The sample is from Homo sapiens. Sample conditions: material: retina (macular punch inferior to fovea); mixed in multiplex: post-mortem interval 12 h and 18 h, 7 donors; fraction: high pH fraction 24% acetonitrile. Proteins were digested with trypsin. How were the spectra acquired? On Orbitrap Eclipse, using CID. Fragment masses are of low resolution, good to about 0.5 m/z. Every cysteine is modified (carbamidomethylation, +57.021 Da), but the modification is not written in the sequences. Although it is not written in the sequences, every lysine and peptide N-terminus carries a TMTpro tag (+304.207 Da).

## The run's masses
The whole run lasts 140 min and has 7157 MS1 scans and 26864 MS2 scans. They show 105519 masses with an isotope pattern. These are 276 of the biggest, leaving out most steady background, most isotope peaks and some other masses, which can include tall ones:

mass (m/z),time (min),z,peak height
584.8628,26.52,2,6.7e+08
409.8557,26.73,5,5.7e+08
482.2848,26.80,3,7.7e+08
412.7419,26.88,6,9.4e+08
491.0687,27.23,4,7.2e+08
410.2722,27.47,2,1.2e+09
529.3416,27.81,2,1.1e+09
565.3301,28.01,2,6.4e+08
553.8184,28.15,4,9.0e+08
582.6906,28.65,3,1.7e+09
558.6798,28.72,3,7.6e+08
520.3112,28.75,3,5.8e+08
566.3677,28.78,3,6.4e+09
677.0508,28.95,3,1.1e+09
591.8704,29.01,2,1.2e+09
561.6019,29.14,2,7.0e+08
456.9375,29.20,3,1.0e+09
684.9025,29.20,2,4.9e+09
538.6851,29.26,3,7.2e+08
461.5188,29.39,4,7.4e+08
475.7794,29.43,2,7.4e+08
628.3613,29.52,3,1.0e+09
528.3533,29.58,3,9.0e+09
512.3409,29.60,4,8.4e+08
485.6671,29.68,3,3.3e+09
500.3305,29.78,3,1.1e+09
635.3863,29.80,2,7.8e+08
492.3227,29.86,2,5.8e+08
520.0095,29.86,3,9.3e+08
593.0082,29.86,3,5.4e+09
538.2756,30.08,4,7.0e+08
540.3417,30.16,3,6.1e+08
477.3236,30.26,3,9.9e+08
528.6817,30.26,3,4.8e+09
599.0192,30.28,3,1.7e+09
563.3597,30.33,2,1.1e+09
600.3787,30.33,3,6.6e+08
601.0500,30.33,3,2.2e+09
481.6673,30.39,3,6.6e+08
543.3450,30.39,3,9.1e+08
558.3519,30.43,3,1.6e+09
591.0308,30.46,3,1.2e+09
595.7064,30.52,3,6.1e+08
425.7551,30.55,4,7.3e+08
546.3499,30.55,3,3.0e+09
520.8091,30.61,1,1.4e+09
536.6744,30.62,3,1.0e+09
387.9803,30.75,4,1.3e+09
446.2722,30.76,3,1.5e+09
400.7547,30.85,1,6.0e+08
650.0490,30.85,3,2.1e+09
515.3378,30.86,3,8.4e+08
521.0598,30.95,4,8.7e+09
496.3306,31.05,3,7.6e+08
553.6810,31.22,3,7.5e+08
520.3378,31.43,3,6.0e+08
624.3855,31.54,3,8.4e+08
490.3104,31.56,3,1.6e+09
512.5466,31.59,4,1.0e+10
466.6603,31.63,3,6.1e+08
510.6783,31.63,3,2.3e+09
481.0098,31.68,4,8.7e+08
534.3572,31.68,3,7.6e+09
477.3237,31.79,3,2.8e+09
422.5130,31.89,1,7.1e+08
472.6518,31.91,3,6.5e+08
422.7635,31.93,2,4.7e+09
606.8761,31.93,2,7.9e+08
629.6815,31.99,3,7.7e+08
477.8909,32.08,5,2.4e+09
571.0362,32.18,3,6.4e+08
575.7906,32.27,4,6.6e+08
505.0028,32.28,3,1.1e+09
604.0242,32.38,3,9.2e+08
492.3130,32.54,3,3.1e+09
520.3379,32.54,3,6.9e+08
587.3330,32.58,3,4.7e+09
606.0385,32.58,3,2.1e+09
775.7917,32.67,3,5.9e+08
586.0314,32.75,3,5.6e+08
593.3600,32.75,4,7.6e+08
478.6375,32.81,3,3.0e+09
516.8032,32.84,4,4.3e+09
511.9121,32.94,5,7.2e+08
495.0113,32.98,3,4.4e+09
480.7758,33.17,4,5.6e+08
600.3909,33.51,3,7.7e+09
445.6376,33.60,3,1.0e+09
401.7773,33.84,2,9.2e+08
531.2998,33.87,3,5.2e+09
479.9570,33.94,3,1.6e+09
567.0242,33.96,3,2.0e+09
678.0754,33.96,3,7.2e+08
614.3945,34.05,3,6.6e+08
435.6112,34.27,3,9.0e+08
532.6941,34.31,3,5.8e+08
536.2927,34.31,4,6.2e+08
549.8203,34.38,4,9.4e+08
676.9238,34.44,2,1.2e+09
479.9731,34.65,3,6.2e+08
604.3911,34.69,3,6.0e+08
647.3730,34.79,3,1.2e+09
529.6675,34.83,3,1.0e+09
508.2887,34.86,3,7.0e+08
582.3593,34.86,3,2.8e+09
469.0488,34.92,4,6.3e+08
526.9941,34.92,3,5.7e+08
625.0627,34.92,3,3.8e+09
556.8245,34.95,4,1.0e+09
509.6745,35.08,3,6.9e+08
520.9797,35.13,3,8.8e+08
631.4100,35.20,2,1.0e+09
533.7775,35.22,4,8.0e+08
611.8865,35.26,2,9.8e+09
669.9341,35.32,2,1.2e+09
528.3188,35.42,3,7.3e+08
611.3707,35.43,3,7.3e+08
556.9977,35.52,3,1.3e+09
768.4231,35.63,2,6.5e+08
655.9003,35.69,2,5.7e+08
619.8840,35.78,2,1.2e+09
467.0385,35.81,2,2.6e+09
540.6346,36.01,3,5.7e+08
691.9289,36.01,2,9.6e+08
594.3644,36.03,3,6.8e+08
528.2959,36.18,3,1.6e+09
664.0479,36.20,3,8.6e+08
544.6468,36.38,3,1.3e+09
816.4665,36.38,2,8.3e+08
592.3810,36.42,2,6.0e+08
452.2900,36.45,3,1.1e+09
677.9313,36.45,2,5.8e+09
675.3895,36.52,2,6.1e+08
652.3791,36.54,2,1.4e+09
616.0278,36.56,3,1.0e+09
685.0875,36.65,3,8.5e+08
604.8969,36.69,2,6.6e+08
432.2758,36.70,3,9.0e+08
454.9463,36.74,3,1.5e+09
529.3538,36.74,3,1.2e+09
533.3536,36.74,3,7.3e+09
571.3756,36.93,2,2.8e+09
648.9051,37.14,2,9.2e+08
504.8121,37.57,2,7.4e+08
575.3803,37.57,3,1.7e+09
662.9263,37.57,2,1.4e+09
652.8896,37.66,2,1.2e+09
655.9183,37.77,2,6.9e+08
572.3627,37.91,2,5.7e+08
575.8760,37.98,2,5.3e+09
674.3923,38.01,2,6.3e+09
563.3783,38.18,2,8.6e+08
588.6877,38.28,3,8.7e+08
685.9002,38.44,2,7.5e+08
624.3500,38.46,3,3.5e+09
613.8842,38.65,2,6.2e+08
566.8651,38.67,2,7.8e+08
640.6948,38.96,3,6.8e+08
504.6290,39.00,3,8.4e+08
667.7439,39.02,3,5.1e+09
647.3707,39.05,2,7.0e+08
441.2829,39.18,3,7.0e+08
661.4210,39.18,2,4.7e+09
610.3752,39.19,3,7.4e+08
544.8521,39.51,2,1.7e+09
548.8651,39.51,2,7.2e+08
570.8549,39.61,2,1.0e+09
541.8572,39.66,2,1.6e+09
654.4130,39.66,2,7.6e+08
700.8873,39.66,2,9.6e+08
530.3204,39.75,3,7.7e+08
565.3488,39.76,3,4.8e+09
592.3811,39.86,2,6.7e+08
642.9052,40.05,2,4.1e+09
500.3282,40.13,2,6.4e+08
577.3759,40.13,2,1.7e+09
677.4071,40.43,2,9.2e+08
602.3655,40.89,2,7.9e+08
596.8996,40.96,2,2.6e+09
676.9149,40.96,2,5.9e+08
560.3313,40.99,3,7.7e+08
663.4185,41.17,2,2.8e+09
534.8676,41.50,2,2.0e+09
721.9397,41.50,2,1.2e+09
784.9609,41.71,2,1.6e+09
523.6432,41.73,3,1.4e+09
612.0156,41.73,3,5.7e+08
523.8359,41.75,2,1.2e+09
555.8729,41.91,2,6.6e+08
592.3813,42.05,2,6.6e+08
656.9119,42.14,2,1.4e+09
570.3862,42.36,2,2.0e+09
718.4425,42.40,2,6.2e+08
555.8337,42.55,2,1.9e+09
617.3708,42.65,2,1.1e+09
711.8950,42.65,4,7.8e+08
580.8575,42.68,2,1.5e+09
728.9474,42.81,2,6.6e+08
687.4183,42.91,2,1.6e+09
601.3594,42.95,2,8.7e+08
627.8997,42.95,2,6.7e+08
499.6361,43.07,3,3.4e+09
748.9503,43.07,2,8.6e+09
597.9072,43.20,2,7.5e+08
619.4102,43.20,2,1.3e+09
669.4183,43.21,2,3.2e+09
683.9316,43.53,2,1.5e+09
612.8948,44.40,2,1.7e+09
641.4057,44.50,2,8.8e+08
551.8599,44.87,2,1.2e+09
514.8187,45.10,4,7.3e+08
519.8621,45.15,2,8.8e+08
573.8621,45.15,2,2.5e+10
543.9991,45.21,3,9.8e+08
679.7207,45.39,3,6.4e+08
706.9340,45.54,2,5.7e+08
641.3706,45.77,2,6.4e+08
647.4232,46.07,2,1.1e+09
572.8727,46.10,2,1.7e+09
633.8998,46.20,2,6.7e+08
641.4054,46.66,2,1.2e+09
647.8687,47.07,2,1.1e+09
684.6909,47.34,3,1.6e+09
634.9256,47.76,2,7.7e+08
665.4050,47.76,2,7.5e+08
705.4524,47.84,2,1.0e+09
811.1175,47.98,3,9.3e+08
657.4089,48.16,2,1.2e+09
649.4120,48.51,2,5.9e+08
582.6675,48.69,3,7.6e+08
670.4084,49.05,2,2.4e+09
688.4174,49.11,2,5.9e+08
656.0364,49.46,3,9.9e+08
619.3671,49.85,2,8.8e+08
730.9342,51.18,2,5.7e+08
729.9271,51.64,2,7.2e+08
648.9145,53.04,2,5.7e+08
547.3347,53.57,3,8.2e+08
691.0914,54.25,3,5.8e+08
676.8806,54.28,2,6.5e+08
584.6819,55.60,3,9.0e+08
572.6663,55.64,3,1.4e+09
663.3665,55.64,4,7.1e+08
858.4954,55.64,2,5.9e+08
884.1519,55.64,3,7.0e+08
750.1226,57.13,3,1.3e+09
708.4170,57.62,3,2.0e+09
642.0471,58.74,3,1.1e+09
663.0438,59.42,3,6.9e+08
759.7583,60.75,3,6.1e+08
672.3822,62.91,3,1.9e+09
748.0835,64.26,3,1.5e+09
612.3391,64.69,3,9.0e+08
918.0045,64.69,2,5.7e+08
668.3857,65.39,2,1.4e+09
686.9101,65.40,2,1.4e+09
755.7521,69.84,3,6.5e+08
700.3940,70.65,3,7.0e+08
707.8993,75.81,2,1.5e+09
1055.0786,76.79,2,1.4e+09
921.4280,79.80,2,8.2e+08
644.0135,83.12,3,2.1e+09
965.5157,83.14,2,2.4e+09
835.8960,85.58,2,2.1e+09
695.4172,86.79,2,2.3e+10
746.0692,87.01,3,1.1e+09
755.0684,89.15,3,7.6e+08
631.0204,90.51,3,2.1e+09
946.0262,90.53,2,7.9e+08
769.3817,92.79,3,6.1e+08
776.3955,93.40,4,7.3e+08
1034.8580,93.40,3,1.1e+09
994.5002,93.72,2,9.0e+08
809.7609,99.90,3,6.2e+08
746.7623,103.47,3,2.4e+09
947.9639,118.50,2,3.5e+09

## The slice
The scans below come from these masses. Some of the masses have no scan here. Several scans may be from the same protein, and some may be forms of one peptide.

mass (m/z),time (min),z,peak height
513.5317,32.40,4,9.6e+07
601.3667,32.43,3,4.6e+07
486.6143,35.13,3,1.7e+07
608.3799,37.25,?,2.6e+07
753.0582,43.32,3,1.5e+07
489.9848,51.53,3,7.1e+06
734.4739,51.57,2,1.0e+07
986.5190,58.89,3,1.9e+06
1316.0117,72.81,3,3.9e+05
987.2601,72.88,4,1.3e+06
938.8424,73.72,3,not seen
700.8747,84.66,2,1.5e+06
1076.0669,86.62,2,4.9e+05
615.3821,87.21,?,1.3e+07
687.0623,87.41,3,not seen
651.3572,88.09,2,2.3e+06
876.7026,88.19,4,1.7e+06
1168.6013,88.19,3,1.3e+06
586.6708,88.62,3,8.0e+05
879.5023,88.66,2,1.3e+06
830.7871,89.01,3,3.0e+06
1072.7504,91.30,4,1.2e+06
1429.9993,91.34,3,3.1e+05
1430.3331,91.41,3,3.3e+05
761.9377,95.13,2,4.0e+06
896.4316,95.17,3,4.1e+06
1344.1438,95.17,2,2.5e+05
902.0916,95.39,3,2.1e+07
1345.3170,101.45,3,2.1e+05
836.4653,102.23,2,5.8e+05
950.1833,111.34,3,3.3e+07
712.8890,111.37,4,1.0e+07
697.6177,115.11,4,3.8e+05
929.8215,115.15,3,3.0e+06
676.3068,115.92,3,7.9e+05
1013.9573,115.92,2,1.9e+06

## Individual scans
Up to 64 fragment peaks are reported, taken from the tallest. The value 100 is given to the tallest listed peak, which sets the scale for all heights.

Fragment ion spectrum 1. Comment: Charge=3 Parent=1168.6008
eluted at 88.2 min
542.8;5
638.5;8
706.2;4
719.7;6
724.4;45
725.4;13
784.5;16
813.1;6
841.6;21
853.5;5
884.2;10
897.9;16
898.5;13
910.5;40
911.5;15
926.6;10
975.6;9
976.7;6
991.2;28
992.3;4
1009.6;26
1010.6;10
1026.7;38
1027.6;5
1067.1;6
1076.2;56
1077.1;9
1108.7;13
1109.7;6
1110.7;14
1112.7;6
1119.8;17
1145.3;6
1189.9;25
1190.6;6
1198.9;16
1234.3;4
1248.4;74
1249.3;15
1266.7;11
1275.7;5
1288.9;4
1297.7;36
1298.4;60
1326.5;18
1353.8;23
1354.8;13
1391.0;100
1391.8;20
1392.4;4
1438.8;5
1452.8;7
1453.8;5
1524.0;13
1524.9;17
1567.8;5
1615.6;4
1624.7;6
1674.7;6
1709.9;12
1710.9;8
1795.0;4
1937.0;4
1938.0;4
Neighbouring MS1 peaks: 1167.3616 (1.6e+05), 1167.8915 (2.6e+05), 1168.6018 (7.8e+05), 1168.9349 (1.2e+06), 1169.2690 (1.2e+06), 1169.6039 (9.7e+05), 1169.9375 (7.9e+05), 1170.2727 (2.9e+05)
Ions assigned: y7 (724.4), y8 +E (853.5), y9 +G (910.5), y10 +V (1009.6), y11 +V (1108.7), y13 +SA (1266.7), y14 +S (1353.8), y15 +V (1452.8), y18 +GEA (1709.9), y21 +GGI (1937.0), b6 (975.6), b7 +H (1112.7), b8 +Y (1275.7), b8++ (638.5), b9 +Y (1438.8), b10 +E (1567.8), b10++ (784.5), b11++ +G (813.1), b12++ +G (841.6), b13 +I (1795.0), b13++ (897.9), b14++ +G (926.6), b15++ +E (991.2), b16++ +A (1026.7), b17++ +V (1076.2), b18++ +S (1119.8), b20++ +SA (1198.9), b21++ +V (1248.4), b22++ +V (1297.7), b23++ +G (1326.5), b24++ +E (1391.0), b17-H2O++ (1067.1), b18-H2O++ (1110.7), b20-H2O++ (1189.9), b22-H2O++ (1288.9), b29-H2O++ (1615.6), y16 or b27++ (1524.0), y7 iso1 (725.4), y9 iso1 (911.5), b6 iso1 (976.7), y10 iso1 (1010.6), y11 iso1 (1109.7), y14 iso1 (1354.8), y15 iso1 (1453.8), y18 iso1 (1710.9), y21 iso1 (1938.0)
Leading candidate: ILTVEDHYYEGGIGEAVSSAVVGEPGITVTH (firm)
From: Transketolase (TKT, P29401)

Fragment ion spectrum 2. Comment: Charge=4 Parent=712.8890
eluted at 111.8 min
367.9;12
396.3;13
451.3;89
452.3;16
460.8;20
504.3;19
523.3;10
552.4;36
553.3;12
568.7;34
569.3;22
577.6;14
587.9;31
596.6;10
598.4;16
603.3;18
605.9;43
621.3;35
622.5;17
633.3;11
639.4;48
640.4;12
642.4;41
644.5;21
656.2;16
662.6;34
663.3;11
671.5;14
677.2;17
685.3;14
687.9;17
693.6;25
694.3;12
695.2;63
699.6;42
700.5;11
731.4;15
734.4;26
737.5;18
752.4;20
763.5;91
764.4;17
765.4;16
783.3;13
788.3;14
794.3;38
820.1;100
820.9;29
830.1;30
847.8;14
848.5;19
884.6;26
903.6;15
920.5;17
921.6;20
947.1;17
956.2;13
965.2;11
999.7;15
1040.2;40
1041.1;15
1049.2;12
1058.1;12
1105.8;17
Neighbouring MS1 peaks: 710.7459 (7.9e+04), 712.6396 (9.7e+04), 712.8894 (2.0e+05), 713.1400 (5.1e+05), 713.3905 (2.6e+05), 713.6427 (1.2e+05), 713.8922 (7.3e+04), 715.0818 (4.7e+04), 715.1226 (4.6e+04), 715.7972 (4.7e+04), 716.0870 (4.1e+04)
Ions assigned: y1 +K (451.3), y2 +T (552.4), y3 +S (639.4), y4 +I (752.4), y8++ (605.9), y9++ +L (662.6), y12++ +EEI (848.5), y13++ +F (921.6), y14++ +S (965.2), y16++ +GE (1058.1), b3 +TSQ (621.3), b6 +IGE (920.5), b11++ (763.5), b12++ +L (820.1), b13++ +E (884.6), b15++ +ET (999.7), b3-H2O (603.3), b16-H2O++ (1040.2), b4 or y4-H2O (734.4), b16++ or y16-H2O++ (1049.2), b17++ or y17-H2O++ (1105.8), y1 iso1 (452.3), y2 iso1 (553.3), b3 iso1 (622.5), y3 iso1 (640.4)
Leading candidate: TSQIGESFEEILEETVISTK (firm)
From: Alpha-internexin (INA, Q16352)

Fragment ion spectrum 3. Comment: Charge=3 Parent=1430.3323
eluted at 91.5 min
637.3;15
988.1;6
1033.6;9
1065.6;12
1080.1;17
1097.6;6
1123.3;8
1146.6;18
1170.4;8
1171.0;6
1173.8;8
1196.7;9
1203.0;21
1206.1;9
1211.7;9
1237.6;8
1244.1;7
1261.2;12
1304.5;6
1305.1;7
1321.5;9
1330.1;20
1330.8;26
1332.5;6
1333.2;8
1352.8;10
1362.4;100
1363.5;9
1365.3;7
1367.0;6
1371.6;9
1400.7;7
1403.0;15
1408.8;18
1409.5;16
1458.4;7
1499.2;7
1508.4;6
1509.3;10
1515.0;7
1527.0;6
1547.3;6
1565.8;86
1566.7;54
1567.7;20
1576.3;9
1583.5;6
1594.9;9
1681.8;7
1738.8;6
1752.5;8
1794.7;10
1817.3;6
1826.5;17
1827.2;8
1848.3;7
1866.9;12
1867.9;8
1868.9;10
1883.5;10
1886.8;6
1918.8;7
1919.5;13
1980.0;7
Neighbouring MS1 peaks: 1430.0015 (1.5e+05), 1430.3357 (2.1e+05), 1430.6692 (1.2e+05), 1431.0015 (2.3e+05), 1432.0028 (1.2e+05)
Ions assigned: y5 (637.3), y9 (1065.6), y10 +M (1196.7), y14 (1565.8), y17 +GED (1866.9), y18 +I (1980.0), y25++ (1332.5), b9 (1237.6), b13 (1681.8), b16++ +SHC (1033.6), b20++ (1211.7), b23++ +GED (1362.4), b32++ (1826.5), y32-H2O++ (1738.8), b32-H2O++ (1817.3), y14 iso1 (1566.7), y17 iso1 (1867.9)
Leading candidate: M[+15.9949]AAISESNINLCGSHCGVSIGEDGPSQMALEDLAMFR selected as M+1 (fair); alternatively M[+15.9949]AAISESNIN[+0.9840]LCGSHCGVSIGEDGPSQMALEDLAMFR (speculative)
From: Transketolase (TKT, P29401)

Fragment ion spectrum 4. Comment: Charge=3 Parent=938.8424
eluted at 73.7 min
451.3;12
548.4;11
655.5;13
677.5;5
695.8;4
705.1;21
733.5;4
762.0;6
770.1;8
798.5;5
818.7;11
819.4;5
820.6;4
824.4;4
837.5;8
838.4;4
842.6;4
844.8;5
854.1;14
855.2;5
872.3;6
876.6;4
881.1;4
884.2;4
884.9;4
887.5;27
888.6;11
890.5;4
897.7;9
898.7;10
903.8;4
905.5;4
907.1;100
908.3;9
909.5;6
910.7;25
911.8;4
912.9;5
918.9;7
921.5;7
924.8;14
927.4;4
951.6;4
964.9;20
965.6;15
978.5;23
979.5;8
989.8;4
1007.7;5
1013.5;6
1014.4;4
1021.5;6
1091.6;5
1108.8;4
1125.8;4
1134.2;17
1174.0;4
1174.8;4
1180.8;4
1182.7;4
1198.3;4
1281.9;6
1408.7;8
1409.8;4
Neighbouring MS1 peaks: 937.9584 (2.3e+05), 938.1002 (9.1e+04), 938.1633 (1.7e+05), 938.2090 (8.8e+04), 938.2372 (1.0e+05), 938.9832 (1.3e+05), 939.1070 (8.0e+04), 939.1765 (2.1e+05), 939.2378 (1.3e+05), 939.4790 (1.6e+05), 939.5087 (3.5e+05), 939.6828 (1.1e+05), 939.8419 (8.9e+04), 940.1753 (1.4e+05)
Ions assigned: y1 +K (451.3), y4 +DNR[+0.9840] (837.5), y6 +AL (1021.5), y7 +S (1108.8), b5 (898.7), b6 +D (1013.5), b9++ +PQA (655.5), b10 +V (1408.7), b10++ (705.1), b11++ +G (733.5), b12++ +G (762.0), b13++ +L (818.7), b14++ +A (854.1), b15++ +S (897.7), b17++ +AL (989.8), b20++ +DNR[+0.9840] (1182.7), y7-NH3 (1091.6), y4 iso1 (838.4), b6 iso1 (1014.4), b10 iso1 (1409.8)
Leading candidate: TVTYEDPQAVGGLASALDNR[+0.9840]K (good)
From: TOM1-like protein 2 (TOM1L2, Q6ZVM7)

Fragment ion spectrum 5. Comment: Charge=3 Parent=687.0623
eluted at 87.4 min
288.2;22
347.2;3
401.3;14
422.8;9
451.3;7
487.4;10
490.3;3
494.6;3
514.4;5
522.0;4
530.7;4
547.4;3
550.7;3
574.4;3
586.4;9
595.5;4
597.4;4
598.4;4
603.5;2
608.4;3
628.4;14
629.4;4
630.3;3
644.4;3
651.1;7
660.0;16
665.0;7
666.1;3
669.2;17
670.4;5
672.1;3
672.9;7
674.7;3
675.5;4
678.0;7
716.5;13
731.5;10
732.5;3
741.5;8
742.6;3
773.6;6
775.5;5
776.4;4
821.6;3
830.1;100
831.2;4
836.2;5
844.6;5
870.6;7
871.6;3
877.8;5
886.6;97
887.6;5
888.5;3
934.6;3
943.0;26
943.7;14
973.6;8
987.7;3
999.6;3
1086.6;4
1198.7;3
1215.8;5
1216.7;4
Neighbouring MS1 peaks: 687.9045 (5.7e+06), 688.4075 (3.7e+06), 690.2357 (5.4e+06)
Ions assigned: y2 +IR (288.2), y3 +L (401.3), y4 +I (514.4), y5 +N (628.4), y6 +L (741.5), y7 +E (870.6), y8 +E (999.6), y9 +S (1086.6), y10 +E (1215.8), y10++ (608.4), y11++ +L (665.0), b2 +AN (490.3), b3 +L (603.5), b4 +Q (731.5), b5 +L (844.6), b5++ (422.8), b6 +E (973.6), b6++ (487.4), b9++ +SEE (660.0), b10++ +L (716.5), b11++ +N (773.6), b12++ +I (830.1), b13++ +L (886.6), b14++ +I (943.0), b3-NH3 or b8-H2O++ (586.4), y5 iso1 (629.4), b4 iso1 (732.5), y6 iso1 (742.6), y7 iso1 (871.6), y10 iso1 (1216.7)
Leading candidate: ANLQLESEELNILIR (firm)
From: Bridge-like lipid transfer protein family member 2 (BLTP2, Q14667)

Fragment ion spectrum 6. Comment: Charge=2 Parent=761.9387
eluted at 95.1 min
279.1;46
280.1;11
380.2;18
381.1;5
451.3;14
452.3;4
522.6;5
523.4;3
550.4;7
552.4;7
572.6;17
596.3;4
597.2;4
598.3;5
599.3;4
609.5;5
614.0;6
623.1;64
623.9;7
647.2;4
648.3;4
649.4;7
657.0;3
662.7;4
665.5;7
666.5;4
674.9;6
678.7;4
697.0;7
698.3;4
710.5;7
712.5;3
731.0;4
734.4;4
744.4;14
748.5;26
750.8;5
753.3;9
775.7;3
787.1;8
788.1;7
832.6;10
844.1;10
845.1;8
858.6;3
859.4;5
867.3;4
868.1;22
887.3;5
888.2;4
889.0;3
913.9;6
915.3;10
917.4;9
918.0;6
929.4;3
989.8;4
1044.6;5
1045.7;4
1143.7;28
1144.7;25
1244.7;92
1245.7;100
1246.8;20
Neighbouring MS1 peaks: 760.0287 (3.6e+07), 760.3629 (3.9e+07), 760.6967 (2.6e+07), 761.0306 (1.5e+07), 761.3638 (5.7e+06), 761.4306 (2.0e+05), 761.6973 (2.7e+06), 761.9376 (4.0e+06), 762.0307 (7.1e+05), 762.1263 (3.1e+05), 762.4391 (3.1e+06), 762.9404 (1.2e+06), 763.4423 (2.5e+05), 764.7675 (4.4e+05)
Ions assigned: y2 +PY (279.1), y3 +T (380.2), b5 (858.6), b7 +GE (1044.6), b8 +V (1143.7), b9 +T (1244.7), y6-H2O (647.2), y3 iso1 (381.1), b7 iso1 (1045.7)
Leading candidate: VLLLDGEVTPY (firm)
From: Plasma membrane calcium-transporting ATPase 4 (ATP2B4, P23634)

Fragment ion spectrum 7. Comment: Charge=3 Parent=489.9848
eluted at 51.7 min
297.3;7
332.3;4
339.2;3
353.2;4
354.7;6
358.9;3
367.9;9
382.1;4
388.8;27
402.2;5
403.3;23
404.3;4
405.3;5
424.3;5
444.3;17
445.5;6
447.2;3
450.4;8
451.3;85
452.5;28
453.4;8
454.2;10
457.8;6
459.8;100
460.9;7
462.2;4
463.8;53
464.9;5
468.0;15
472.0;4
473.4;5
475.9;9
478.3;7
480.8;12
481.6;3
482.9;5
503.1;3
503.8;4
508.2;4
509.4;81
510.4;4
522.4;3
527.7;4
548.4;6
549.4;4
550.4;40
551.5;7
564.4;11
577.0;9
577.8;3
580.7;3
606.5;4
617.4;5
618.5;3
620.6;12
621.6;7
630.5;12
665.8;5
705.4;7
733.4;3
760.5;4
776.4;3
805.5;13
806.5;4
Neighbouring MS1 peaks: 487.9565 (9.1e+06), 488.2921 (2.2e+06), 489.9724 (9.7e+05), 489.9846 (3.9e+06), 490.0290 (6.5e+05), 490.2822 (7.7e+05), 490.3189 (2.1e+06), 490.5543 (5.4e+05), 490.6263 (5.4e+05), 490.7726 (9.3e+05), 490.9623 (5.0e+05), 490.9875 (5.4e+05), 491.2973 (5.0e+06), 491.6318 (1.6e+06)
Ions assigned: y1 +K (451.3), y2 +V (550.4), b3 +TLS (606.5), b5 +QA (805.5), b5++ (403.3), b6++ +I (459.8), b7++ +V (509.4), y4++ or b4++ (367.9), y2 iso1 (551.5), b5 iso1 (806.5)
Leading candidate: TLSQAIVK (firm)
From: U2 snRNP-associated SURP motif-containing protein (U2SURP, O15042)

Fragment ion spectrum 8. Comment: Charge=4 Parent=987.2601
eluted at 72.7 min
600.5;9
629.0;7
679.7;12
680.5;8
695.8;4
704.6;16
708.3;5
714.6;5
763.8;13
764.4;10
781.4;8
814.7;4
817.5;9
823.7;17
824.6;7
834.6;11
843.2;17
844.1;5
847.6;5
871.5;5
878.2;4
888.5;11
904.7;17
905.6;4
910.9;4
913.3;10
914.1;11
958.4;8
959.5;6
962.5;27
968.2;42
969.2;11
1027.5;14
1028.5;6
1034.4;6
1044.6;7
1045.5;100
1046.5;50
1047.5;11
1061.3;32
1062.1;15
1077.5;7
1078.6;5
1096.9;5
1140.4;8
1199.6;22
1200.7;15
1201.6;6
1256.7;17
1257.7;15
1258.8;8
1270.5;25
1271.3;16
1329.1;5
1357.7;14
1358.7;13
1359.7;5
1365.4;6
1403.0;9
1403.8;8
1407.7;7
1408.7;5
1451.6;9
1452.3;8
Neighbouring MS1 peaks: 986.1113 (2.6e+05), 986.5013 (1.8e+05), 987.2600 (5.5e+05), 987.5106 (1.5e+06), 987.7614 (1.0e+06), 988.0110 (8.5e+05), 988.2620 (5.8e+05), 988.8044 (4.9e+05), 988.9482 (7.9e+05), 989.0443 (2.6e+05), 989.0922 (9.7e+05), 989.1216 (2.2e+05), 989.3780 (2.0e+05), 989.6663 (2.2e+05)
Ions assigned: y7 (817.5), y8 +A (888.5), y11 +PIT (1199.6), y11++ (600.5), y12 +G (1256.7), y12++ (629.0), y13 +T (1357.7), y18++ (913.3), y21++ +PQA (1061.3), y23++ +SA (1140.4), y25++ +PY (1270.5), y28++ +PPA (1403.0), y29++ +P (1451.6), b5 (708.3), b6 +Y (871.5), b7 +S (958.4), b8 +S (1045.5), b12 (1407.7), b12++ (704.6), b14++ +PY (834.6), b8-H2O (1027.5), b26-H2O++ (1365.4), b8-H2O iso1 (1028.5), b8 iso1 (1046.5), y11 iso1 (1200.7), y12 iso1 (1257.7), y13 iso1 (1358.7), b12 iso1 (1408.7)
Leading candidate: TSAGSYSSPPPAPYSAPQAPALSVTGPITANSEQIAR (good)
From: TOM1-like protein 2 (TOM1L2, Q6ZVM7)

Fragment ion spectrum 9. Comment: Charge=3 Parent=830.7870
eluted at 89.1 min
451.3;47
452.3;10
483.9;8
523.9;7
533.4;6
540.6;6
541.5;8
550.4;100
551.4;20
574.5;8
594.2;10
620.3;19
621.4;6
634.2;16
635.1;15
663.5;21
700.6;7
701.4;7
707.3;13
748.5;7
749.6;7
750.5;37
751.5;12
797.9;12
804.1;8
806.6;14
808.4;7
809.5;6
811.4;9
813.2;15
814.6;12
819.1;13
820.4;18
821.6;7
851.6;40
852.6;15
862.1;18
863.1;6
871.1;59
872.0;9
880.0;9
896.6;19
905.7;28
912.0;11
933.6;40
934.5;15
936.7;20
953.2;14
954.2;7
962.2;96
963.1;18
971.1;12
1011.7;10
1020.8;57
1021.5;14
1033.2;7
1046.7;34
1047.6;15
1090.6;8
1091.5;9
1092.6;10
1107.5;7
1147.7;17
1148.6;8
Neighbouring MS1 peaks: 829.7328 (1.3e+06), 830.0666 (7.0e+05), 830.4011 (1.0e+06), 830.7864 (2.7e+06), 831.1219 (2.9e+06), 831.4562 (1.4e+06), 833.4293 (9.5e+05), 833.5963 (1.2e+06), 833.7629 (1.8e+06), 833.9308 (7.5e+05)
Ions assigned: y1 +K (451.3), y2 +V (550.4), y3 +I (663.5), y4 +S (750.5), y5 +T (851.6), b4 (707.3), b5 +I (820.4), b6 +I (933.6), b7 +L (1046.7), b8 +T (1147.7), b8++ (574.5), b13++ (871.1), b15++ +SI (971.1), b16++ +V (1020.8), y2-NH3 (533.4), b12-H2O++ (811.4), b13-H2O++ (862.1), b15-H2O++ (962.2), b16-H2O++ (1011.7), y1 iso1 (452.3), y2 iso1 (551.4), y4 iso1 (751.5), b5 iso1 (821.6), y5 iso1 (852.6), b6 iso1 (934.5), b7 iso1 (1047.6), b8 iso1 (1148.6)
Leading candidate: EASDIILTDDN[+0.9840]FTSIVK (good)
From: Plasma membrane calcium-transporting ATPase 4 (ATP2B4, P23634) (or a close relative)

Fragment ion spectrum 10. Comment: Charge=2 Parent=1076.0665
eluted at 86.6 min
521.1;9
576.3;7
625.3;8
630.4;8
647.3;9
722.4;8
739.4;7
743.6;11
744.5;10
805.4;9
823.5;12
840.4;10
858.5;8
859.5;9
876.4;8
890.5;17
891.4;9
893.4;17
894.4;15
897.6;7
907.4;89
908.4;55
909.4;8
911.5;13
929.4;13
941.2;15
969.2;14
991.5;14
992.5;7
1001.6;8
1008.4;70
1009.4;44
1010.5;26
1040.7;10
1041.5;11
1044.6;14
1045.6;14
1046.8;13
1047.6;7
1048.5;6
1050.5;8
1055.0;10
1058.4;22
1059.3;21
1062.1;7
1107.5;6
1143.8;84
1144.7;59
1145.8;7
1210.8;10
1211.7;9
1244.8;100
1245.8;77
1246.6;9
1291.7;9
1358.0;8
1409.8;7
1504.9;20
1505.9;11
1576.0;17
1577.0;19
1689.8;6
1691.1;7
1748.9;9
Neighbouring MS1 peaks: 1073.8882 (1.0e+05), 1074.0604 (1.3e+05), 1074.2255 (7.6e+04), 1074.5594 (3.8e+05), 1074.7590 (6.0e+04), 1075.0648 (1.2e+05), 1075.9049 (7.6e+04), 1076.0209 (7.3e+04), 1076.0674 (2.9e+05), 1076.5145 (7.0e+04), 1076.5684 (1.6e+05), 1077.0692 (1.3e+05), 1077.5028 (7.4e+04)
Compared with scan 6, this peptide measures about 628.26 Da heavier. Recurring here: that scan's b5, b7, b8 and b9. Shifted by that mass: scan 6's y2 to 907.4 (y8 here), y3 to 1008.4 (y9 here).
Ions assigned: y5 (576.3), y6 +A (647.3), y8 +PY (907.4), y9 +T (1008.4), y10 +V (1107.5), b3 +VLL (630.4), b4 +L (743.6), b5 +D (858.5), b7 +GE (1044.6), b8 +V (1143.8), b9 +T (1244.8), b11 +PY (1504.9), b12 +A (1576.0), y8-NH3 (890.5), y9-NH3 (991.5), b6-H2O (897.6), y8-NH3 iso1 (891.4), y8 iso1 (908.4), y9-NH3 iso1 (992.5), y9 iso1 (1009.4), b8 iso1 (1144.7), b9 iso1 (1245.8), b11 iso1 (1505.9), b12 iso1 (1577.0)
Leading candidate: VLLLDGEVTPYANTNNN (firm)
From: Plasma membrane calcium-transporting ATPase 4 (ATP2B4, P23634)

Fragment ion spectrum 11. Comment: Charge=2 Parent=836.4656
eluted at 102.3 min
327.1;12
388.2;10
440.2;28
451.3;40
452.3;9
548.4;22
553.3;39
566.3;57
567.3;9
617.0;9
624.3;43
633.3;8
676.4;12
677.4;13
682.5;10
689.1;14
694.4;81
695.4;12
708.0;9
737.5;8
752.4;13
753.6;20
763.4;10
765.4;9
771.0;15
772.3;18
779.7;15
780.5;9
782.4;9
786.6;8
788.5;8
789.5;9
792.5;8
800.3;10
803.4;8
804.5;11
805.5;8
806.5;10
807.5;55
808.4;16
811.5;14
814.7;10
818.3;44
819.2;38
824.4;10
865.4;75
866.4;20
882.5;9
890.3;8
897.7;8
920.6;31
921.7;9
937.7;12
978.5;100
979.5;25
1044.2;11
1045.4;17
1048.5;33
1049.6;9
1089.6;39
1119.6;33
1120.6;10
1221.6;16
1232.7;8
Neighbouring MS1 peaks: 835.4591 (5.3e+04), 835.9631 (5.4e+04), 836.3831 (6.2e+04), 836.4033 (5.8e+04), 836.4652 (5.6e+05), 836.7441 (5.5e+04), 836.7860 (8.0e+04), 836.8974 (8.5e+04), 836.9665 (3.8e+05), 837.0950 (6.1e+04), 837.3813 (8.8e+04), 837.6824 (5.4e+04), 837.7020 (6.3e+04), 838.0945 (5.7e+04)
Ions assigned: y1 +K (451.3), y4 +LQN (806.5), y7 +EPS (1119.6), b1 +M[+15.9949] (452.3), b2 +T (553.3), b3 +E (682.5), b8 (1221.6), y2-NH3 (548.4), y3-NH3 (676.4), y4-NH3 (789.5), b7-H2O (1089.6), y7 iso1 (1120.6)
Leading candidate: M[+15.9949]TEPSLQNK (firm)
From: DNA mismatch repair protein Mlh3 (MLH3, Q9UHC1)

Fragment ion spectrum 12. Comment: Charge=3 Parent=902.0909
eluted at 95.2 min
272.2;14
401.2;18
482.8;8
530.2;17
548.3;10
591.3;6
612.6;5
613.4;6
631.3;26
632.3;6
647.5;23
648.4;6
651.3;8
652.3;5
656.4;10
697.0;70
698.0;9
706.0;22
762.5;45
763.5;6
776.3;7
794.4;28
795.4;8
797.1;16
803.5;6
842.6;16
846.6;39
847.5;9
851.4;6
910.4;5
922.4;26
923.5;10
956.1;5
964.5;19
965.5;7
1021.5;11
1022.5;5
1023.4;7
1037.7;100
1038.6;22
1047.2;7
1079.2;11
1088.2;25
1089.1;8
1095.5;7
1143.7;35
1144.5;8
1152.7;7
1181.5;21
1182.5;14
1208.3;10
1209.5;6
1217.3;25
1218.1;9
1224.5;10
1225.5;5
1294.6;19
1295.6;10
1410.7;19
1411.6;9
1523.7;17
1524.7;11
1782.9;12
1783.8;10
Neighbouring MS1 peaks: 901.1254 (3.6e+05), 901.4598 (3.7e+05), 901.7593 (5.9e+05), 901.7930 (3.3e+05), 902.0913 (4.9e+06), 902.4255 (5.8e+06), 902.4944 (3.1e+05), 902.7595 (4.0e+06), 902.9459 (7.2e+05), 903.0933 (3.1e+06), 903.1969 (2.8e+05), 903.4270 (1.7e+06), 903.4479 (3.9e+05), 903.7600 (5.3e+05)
Ions assigned: y2 +PR (272.2), y3 +E (401.2), y4 +E (530.2), y5 +T (631.3), y6 +Y (794.4), y7 +Q (922.4), y8 +V (1021.5), y9 +C (1181.5), y10 +L (1294.6), b5 (851.4), b6 +I (964.5), b6++ (482.8), b7 +M (1095.5), b7++ (548.3), b8 +E (1224.5), b9++ +S (656.4), b10 +V (1410.7), b10++ (706.0), b11 +L (1523.7), b11++ (762.5), b12++ +C (842.6), b13 +V (1782.9), b14++ +Q (956.1), b15++ +Y (1037.7), b16++ +T (1088.2), b17++ +E (1152.7), b18++ +E (1217.3), y5-H2O (613.4), y6-H2O (776.3), b10-H2O++ (697.0), b16-H2O++ (1079.2), b17-H2O++ (1143.7), b18-H2O++ (1208.3), y5 iso1 (632.3), y6 iso1 (795.4), y7 iso1 (923.5), b6 iso1 (965.5), y8 iso1 (1022.5), y9 iso1 (1182.5), b8 iso1 (1225.5), y10 iso1 (1295.6), b10 iso1 (1411.6), b11 iso1 (1524.7), b13 iso1 (1783.8)
Leading candidate: GDMDQIMESVLCVQYTEEPR (firm)
From: DnaJ homolog subfamily C member 9 (DNAJC9, Q8WXX5)

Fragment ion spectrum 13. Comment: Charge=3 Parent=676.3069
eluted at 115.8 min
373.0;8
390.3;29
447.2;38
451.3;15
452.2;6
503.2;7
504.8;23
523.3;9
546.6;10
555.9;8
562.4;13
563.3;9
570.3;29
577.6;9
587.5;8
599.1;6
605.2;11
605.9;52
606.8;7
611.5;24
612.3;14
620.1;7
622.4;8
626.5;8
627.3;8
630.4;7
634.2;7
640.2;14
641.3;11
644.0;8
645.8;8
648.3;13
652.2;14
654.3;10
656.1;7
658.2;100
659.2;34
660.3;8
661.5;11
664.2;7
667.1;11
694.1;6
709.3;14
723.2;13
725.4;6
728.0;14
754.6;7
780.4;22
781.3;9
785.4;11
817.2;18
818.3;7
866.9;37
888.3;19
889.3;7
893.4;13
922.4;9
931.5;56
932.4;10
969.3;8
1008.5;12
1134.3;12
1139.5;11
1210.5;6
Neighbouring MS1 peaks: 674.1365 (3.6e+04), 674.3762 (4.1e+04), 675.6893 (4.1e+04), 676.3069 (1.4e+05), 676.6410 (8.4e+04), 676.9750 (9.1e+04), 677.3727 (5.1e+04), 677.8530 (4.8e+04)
Ions assigned: y6 (817.2), y7 +A (888.3), y9 +DM (1134.3), b1 +F (452.2), b2 +A (523.3), b3 +W (709.3), b4 +A (780.4), b5 +I (893.4), b5++ (447.2), b6 +D (1008.5), b7 +M (1139.5), b7++ (570.3), b8 +A (1210.5), b8++ (605.9), b10++ +DE (728.0), b11++ +D (785.4), b12++ +Y (866.9), b13++ +E (931.5), b9-H2O++ (654.3), b13-H2O++ (922.4), b4 iso1 (781.3), y6 iso1 (818.3), y7 iso1 (889.3)
Leading candidate: FAWAIDMADEDYEF (good)
From: DNA topoisomerase 1 (TOP1, P11387)

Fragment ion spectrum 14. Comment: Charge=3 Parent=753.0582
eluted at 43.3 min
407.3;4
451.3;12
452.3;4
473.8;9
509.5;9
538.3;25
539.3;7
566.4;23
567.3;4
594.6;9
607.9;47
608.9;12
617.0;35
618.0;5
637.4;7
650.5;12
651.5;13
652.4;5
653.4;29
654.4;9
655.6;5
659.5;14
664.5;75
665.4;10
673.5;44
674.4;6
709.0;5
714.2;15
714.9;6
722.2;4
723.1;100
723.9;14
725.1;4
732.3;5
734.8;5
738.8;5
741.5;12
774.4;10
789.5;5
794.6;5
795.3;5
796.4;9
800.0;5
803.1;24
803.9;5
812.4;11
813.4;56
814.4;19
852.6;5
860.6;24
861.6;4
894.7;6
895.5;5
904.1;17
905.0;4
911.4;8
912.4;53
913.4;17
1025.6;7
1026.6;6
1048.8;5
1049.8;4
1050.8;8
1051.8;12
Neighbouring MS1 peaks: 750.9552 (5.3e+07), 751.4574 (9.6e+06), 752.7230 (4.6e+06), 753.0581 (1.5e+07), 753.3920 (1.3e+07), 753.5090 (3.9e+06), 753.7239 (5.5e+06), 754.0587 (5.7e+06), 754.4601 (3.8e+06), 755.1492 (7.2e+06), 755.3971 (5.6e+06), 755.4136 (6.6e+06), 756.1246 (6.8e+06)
Ions assigned: y1 +K (451.3), y2 +S (538.3), y3 +N[+0.9840] (653.4), y4 +C (813.4), y5 +V (912.4), y6 +I (1025.6), b3 +FNA (637.4), b4 +H (774.4), b6++ +GD (473.8), b7++ +A (509.5), b9++ +NT (617.0), b10++ +I (673.5), b11++ +V (723.1), b12++ +C (803.1), b13++ +N[+0.9840] (860.6), b14++ +S (904.1), y4-NH3 (796.4), b9-H2O++ (607.9), b10-H2O++ (664.5), b2 or b8++ (566.4), y10++ or b11-H2O++ (714.2), y2 iso1 (539.3), y3 iso1 (654.4), y5 iso1 (913.4), y6 iso1 (1026.6)
Leading candidate: FNAHGDANTIVCN[+0.9840]SK (firm)
From: Galectin-1 (LGALS1, P09382)

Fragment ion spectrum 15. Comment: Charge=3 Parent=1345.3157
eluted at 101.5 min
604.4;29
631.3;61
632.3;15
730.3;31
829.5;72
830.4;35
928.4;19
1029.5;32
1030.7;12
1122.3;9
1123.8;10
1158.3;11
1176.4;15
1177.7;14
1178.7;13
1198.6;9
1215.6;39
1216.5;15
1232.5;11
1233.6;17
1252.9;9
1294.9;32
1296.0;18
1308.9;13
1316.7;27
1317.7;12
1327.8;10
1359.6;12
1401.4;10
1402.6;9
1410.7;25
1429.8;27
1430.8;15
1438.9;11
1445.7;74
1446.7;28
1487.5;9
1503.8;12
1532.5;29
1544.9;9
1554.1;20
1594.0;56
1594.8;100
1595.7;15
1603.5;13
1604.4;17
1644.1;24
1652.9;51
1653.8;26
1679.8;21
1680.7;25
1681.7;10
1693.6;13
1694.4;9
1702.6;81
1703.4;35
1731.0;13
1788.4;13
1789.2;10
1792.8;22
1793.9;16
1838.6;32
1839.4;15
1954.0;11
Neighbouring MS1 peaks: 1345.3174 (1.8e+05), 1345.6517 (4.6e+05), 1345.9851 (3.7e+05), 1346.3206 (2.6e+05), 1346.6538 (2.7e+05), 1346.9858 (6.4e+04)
Ions assigned: y7 (631.3), y8 +V (730.3), y9 +V (829.5), y10 +V (928.4), y11 +T (1029.5), y13 +GE (1215.6), y14 +T (1316.7), y25++ (1294.9), b3 +LGE (604.4), b8 (1176.4), b9 +G (1233.6), b11 +IV (1445.7), b14 +SFL (1792.8), b22++ (1359.6), b24++ +TG (1438.9), b26++ +ET (1554.1), b27++ +V (1603.5), b28++ +V (1652.9), b29++ +V (1702.6), b30++ +G (1731.0), b33++ +GGT (1838.6), y13-NH3 (1198.6), b26-H2O++ (1544.9), y27++ or b23-H2O++ (1401.4), y17 or b13 (1679.8), y7 iso1 (632.3), y11 iso1 (1030.7), y13 iso1 (1216.5), y14 iso1 (1317.7), b11 iso1 (1446.7), b14 iso1 (1793.9)
Leading candidate: LGEPEDCAGIVSFLCSEDASYITGETVVVGGGTPSR (firm)
From: Dehydrogenase/reductase SDR family member 4 (DHRS4, Q9BTZ2)

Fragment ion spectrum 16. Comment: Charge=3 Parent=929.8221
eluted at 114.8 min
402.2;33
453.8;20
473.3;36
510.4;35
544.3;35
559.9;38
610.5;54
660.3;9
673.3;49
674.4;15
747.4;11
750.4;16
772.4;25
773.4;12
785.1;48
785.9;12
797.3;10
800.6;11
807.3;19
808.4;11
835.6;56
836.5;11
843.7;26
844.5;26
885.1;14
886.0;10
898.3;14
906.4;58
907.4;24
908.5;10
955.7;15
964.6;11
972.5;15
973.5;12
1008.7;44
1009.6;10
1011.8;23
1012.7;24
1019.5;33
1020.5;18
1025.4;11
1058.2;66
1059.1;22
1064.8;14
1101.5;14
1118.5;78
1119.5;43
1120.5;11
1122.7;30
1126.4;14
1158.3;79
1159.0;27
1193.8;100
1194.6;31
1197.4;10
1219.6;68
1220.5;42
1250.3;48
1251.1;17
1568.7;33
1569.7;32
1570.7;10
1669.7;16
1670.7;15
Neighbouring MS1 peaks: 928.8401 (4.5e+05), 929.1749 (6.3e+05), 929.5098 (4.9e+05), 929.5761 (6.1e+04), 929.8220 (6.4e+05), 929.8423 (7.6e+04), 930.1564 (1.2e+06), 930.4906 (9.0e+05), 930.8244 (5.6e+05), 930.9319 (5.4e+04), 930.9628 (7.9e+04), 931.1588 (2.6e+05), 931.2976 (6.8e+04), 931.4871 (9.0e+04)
Ions assigned: y3 +INR (402.2), y4 +A (473.3), y5 +A (544.3), y6 +E (673.3), y7 +V (772.4), y9 +EA (972.5), y10 +E (1101.5), y14 (1568.7), y14++ (785.1), y15 +T (1669.7), y15++ (835.6), y16++ +V (885.1), b4 (750.4), b5 +G (807.3), b6 +V (906.4), b6++ (453.8), b7++ +I (510.4), b8 +V (1118.5), b8++ (559.9), b9 +T (1219.6), b9++ (610.5), b16++ (1008.7), b17++ +V (1058.2), b18++ +E (1122.7), b19++ +A (1158.3), b20++ +A (1193.8), b21++ +I (1250.3), b7 or y19++ (1019.5), y6 iso1 (674.4), y7 iso1 (773.4), b5 iso1 (808.4), b6 iso1 (907.4), b8 iso1 (1119.5), b9 iso1 (1220.5), y14 iso1 (1569.7), y15 iso1 (1670.7)
Leading candidate: ECGVGVIVTPEQIEEAVEAAINR (firm)
From: Glutamine--tRNA ligase (QARS1, P47897)

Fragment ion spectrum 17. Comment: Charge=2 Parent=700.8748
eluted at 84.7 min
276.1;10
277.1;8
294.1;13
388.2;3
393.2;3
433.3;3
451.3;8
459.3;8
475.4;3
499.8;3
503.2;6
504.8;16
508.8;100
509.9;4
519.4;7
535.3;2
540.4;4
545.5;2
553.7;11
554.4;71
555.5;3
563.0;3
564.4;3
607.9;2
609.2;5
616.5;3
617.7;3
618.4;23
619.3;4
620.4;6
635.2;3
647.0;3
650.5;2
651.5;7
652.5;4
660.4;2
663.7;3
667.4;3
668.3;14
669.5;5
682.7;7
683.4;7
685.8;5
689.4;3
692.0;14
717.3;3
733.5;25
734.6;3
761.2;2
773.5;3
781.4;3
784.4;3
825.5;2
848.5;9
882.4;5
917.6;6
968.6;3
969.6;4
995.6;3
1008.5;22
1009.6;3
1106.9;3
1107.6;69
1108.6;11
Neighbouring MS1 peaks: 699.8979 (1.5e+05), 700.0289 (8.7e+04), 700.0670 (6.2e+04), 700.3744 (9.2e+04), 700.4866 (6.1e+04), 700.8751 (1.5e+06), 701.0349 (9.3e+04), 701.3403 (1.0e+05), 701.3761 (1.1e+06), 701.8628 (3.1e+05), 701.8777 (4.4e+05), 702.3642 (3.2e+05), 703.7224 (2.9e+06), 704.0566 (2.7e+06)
Ions assigned: y2 +QF (294.1), y3 +V (393.2), y5 +DC (668.3), y6 +I (781.4), y7 +T (882.4), y8 +L (995.6), b2 +TL (519.4), b3 +T (620.4), b4 +I (733.5), b5 +D (848.5), b6 +C (1008.5), b7 +V (1107.6), y2-H2O (276.1), parent-H2O++ (692.0), y5 iso1 (669.5), b4 iso1 (734.6), b6 iso1 (1009.6), b7 iso1 (1108.6)
Leading candidate: TLTIDCVQF (firm)
From: Carnitine O-palmitoyltransferase 2, mitochondrial (CPT2, P23786)

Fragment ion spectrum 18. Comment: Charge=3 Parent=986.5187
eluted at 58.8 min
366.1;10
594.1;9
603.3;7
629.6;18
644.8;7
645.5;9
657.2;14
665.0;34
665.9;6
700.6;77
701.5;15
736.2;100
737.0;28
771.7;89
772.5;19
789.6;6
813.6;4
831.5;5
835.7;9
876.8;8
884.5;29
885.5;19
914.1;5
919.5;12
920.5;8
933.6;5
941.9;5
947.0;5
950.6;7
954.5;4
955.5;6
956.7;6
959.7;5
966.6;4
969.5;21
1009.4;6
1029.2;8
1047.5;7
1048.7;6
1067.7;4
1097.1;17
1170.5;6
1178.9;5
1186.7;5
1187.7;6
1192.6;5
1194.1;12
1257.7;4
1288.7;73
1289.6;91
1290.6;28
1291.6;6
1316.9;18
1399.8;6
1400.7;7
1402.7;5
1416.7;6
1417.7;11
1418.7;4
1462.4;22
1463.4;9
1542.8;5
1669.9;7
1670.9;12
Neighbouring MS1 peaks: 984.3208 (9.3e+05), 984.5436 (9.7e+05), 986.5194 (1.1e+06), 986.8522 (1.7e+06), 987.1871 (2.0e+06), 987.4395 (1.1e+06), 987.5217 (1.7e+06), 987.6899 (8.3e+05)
Ions assigned: y6 (603.3), y9 +PAL (884.5), y10 +Y (1047.5), y13 +PGS (1288.7), y13++ (644.8), y14 +Q (1416.7), b8 (919.5), b11 +PAV (1186.7), b11++ (594.1), b12 +A (1257.7), b12++ (629.6), b13++ +A (665.0), b14 +A (1399.8), b14++ (700.6), b15++ +A (736.2), b16++ +A (771.7), b17 +Q (1669.9), b17++ (835.7), b20-H2O++ (947.0), y9 iso1 (885.5), b8 iso1 (920.5), b14 iso1 (1400.7)
Leading candidate: ASGPSGSAPAVAAAAAQPGSYPALSAQAAR (good)
From: Acetyl-coenzyme A synthetase 2-like, mitochondrial (ACSS1, Q9NUB1)

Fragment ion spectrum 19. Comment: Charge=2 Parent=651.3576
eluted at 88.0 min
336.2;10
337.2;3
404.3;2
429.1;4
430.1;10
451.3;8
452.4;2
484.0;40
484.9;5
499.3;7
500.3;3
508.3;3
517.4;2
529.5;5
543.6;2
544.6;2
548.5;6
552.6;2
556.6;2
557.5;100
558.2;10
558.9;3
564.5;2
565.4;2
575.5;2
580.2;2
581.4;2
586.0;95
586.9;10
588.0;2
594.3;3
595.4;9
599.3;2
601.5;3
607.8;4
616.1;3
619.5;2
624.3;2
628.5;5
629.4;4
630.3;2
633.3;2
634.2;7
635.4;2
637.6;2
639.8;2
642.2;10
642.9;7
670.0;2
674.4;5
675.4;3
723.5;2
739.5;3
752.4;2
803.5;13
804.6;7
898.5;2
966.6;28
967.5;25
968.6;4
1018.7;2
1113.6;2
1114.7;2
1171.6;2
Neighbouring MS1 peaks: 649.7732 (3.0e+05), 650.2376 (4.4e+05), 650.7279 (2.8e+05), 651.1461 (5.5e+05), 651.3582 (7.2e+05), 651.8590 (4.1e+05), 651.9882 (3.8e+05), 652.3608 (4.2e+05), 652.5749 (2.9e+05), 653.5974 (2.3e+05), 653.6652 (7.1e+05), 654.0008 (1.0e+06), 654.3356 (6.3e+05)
Ions assigned: y3 +FGL (336.2), y4 +Y (499.3), y5 +E (628.5), b1 +V (404.3), b4 +GNV (674.4), b5 +E (803.5), b6 +Y (966.6), b7 +F (1113.6), b3-H2O (557.5), b3-NH3 (558.2), parent-H2O++ (642.2), b4 iso1 (675.4), b5 iso1 (804.6)
Leading candidate: VGNVEYFGL (firm)
From: Sodium/potassium-transporting ATPase subunit beta-1 (ATP1B1, P05026)

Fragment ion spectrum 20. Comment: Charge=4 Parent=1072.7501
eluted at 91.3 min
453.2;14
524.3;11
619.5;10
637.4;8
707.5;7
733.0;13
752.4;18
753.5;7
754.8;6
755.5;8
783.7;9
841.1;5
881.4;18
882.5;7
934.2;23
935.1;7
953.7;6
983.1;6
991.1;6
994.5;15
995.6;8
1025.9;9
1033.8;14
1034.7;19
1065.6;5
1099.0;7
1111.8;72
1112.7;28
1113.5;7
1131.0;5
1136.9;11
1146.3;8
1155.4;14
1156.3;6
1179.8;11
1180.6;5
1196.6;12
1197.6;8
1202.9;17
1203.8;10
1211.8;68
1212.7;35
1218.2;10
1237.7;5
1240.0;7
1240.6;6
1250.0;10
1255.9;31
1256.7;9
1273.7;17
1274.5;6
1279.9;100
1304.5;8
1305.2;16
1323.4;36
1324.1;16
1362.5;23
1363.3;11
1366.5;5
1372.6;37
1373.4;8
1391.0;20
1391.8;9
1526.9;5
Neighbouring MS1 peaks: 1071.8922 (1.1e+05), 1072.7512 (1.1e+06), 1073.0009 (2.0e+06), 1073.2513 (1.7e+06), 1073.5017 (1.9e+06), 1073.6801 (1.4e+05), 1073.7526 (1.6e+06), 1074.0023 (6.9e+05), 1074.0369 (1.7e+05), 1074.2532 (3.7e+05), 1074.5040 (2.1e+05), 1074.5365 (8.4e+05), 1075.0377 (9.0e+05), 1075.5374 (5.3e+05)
Ions assigned: y3 +MFR (453.2), y4 +A (524.3), y5 +L (637.4), y6 +D (752.4), y7 +E (881.4), y8 +L (994.5), y9 +A (1065.6), y10 +M (1196.6), y14++ (783.7), y17++ +GED (934.2), y35+++ (1255.9), y36+++ +A (1279.9), b4 (707.5), b9 (1237.7), b11++ +NL (733.0), b15++ (953.7), b18++ +CGV (1111.8), b19++ +S (1155.4), b20++ +I (1211.8), b21++ +G (1240.0), b23++ +ED (1362.5), b24++ +G (1391.0), y5-H2O or b9++ (619.5), b16++ or y19++ (1033.8), y25-NH3++ or y25-H2O++ (1324.1), y6 iso1 (753.5), y7 iso1 (882.5), y8 iso1 (995.6), y10 iso1 (1197.6)
Leading candidate: M[+15.9949]AAISESNINLCGSHCGVSIGEDGPSQMALEDLAMFR (firm)
From: Transketolase (TKT, P29401)

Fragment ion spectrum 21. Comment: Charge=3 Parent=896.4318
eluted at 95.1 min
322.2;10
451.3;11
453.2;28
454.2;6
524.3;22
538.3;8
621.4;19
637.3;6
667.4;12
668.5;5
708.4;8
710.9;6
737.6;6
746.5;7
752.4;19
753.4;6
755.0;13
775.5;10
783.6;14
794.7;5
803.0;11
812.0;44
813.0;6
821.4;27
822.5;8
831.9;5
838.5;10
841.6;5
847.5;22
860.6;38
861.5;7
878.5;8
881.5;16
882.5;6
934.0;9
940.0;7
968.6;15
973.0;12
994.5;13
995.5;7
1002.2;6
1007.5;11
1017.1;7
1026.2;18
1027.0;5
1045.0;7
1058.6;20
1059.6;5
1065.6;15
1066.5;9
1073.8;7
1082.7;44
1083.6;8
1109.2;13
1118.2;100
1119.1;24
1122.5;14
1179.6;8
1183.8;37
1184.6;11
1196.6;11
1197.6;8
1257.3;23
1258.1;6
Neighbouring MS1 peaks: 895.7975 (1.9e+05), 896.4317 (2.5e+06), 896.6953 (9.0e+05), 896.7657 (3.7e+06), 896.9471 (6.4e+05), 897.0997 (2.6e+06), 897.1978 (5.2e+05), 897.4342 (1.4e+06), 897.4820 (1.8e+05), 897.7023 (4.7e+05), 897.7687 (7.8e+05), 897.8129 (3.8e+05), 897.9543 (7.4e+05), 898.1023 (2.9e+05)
Relative to scan 20, this peptide measures about 1600.70 Da lighter. The peaks in common include scan 20's y5, y6, y7, y8, y9, y10, y14++ and y17++.
Ions assigned: y2 +FR (322.2), y3 +M (453.2), y4 +A (524.3), y5 +L (637.3), y6 +D (752.4), y7 +E (881.5), y8 +L (994.5), y9 +A (1065.6), y10 +M (1196.6), y13++ +PSQ (755.0), y14++ +G (783.6), y17++ +GED (934.0), b3 +CGV (621.4), b4 +S (708.4), b5 +I (821.4), b6 +G (878.5), b7 +E (1007.5), b8 +D (1122.5), b9 +G (1179.6), b13++ (812.0), b14++ +A (847.5), b16++ +LE (968.6), b17++ +D (1026.2), b18++ +L (1082.7), b19++ +A (1118.2), b20++ +M (1183.8), b21++ +F (1257.3), y15-H2O++ (831.9), b13-H2O++ (803.0), b14-H2O++ (838.5), b17-H2O++ (1017.1), b18-H2O++ (1073.8), b19-H2O++ (1109.2), y3 iso1 (454.2), y6 iso1 (753.4), b5 iso1 (822.5), y7 iso1 (882.5), y8 iso1 (995.5), y9 iso1 (1066.5), y10 iso1 (1197.6)
Leading candidate: CGVSIGEDGPSQMALEDLAMFR (firm)
From: Transketolase (TKT, P29401)

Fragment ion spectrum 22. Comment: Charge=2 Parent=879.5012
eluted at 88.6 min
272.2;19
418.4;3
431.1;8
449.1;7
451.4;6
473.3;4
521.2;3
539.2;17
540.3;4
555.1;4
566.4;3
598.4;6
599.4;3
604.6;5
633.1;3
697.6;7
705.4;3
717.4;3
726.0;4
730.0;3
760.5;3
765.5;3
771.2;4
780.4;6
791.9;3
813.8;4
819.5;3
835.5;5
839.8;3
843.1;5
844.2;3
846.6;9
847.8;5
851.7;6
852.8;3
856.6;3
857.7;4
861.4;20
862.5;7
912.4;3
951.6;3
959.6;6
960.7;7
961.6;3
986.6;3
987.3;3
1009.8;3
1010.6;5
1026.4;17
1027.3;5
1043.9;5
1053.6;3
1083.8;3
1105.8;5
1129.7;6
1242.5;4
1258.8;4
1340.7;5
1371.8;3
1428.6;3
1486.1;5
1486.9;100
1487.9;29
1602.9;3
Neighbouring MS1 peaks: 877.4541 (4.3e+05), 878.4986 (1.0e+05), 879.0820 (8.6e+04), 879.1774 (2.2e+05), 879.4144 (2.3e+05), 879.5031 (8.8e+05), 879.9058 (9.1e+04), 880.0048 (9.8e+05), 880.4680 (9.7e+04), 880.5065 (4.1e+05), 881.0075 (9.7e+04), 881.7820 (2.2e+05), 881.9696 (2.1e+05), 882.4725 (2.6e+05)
Ions assigned: y2 +PR (272.2), y12 (1340.7), b1 +L (418.4), b4 +GLE (717.4), b5 +E (846.6), b6 +L (959.6), b8 +GI (1129.7), b9 +E (1258.8), b10 +L (1371.8), b11 +D (1486.9), b11 iso1 (1487.9)
Leading candidate: LGLEELGIELDPR (firm)
From: Dihydrolipoyl dehydrogenase, mitochondrial (DLD, P09622)

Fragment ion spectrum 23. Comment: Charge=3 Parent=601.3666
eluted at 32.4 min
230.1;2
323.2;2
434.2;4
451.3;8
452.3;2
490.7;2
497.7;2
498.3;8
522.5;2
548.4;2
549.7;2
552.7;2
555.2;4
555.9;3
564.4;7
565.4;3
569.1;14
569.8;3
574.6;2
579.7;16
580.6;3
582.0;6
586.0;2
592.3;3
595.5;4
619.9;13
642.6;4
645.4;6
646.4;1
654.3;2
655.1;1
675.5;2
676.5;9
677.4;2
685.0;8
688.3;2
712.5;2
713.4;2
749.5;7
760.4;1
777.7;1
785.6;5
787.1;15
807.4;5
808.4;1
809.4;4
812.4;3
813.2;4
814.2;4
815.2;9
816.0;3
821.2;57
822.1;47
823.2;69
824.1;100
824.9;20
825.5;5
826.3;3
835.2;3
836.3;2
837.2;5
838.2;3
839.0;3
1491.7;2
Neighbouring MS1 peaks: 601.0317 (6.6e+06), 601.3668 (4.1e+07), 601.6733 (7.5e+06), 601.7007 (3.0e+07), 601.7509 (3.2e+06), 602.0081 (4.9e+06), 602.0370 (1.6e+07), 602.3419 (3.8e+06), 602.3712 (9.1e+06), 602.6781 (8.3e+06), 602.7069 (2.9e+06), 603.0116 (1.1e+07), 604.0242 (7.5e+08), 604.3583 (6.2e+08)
Ions assigned: y1 +K (451.3), y2 +L (564.4), y4 +NE (807.4), y6++ +KE (685.0), b3++ +EKE (498.3), b4++ +N (555.2), b5++ +E (619.9), y3-H2O (675.5), b6++ or y3-NH3 (676.5), parent-H2O+++ (595.5), y1 iso1 (452.3), y2 iso1 (565.4), y4 iso1 (808.4)
Leading candidate: EKENELK (good)
From: Kinectin (KTN1, Q86UP2) (or a close relative)

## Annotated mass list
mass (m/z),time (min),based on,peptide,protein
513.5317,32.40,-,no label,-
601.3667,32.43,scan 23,EKENELK,KTN1 (or a close relative)
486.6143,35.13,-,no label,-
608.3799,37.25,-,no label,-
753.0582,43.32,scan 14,FNAHGDANTIVCN[+0.9840]SK,LGALS1
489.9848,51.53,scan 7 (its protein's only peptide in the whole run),TLSQAIVK,U2SURP (rests on one peptide)
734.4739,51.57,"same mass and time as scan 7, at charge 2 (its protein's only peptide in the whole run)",TLSQAIVK,U2SURP (rests on one peptide)
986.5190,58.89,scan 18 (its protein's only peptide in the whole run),ASGPSGSAPAVAAAAAQPGSYPALSAQAAR,ACSS1 (rests on one peptide)
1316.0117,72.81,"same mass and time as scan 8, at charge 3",TSAGSYSSPPPAPYSAPQAPALSVTGPITANSEQIAR,TOM1L2
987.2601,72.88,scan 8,TSAGSYSSPPPAPYSAPQAPALSVTGPITANSEQIAR,TOM1L2
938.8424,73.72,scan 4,TVTYEDPQAVGGLASALDNR[+0.9840]K,TOM1L2
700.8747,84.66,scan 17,TLTIDCVQF,CPT2
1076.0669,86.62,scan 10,VLLLDGEVTPYANTNNN,ATP2B4
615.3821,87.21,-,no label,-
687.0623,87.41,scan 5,ANLQLESEELNILIR,BLTP2
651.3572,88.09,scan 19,VGNVEYFGL,ATP1B1
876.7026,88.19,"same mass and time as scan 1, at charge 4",ILTVEDHYYEGGIGEAVSSAVVGEPGITVTH,TKT
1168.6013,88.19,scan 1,ILTVEDHYYEGGIGEAVSSAVVGEPGITVTH,TKT
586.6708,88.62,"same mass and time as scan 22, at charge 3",LGLEELGIELDPR,DLD
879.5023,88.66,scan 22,LGLEELGIELDPR,DLD
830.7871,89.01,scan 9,EASDIILTDDN[+0.9840]FTSIVK,ATP2B4 (or a close relative)
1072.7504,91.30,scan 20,M[+15.9949]AAISESNINLCGSHCGVSIGEDGPSQMALEDLAMFR,TKT
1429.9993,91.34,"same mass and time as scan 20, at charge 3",M[+15.9949]AAISESNINLCGSHCGVSIGEDGPSQMALEDLAMFR,TKT
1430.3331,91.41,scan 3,M[+15.9949]AAISESNINLCGSHCGVSIGEDGPSQMALEDLAMFR selected as M+1 (modification uncertain),TKT
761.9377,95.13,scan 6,VLLLDGEVTPY,ATP2B4
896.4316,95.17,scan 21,CGVSIGEDGPSQMALEDLAMFR,TKT
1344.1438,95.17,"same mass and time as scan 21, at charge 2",CGVSIGEDGPSQMALEDLAMFR,TKT
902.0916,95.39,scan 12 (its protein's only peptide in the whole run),GDMDQIMESVLCVQYTEEPR,DNAJC9 (rests on one peptide)
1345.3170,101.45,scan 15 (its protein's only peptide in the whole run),LGEPEDCAGIVSFLCSEDASYITGETVVVGGGTPSR,DHRS4 (rests on one peptide)
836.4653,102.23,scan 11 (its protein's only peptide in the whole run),M[+15.9949]TEPSLQNK,MLH3 (rests on one peptide)
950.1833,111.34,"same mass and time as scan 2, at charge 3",TSQIGESFEEILEETVISTK,INA
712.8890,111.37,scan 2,TSQIGESFEEILEETVISTK,INA
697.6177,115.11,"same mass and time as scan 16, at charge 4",ECGVGVIVTPEQIEEAVEAAINR,QARS1
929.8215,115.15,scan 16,ECGVGVIVTPEQIEEAVEAAINR,QARS1
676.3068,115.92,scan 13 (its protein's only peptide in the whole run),FAWAIDMADEDYEF,TOP1 (rests on one peptide)
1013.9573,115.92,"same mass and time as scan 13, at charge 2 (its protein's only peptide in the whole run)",FAWAIDMADEDYEF,TOP1 (rests on one peptide)

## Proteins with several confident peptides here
- Scans 1, 3, 20 and 21: 3 peptides of Transketolase (TKT, P29401). These scans cover residues 402-438 and 556-586 of its 623 residues.
- Scans 4 and 8: 2 peptides of TOM1-like protein 2 (TOM1L2, Q6ZVM7). These scans cover residues 187-223 and 401-421 of its 507 residues.
- Scans 6, 9 and 10: 3 peptides of Plasma membrane calcium-transporting ATPase 4 (ATP2B4, P23634). These scans cover residues 812-828 and 1202-1218 of its 1241 residues. 1 of the peptides could also come from a close relative.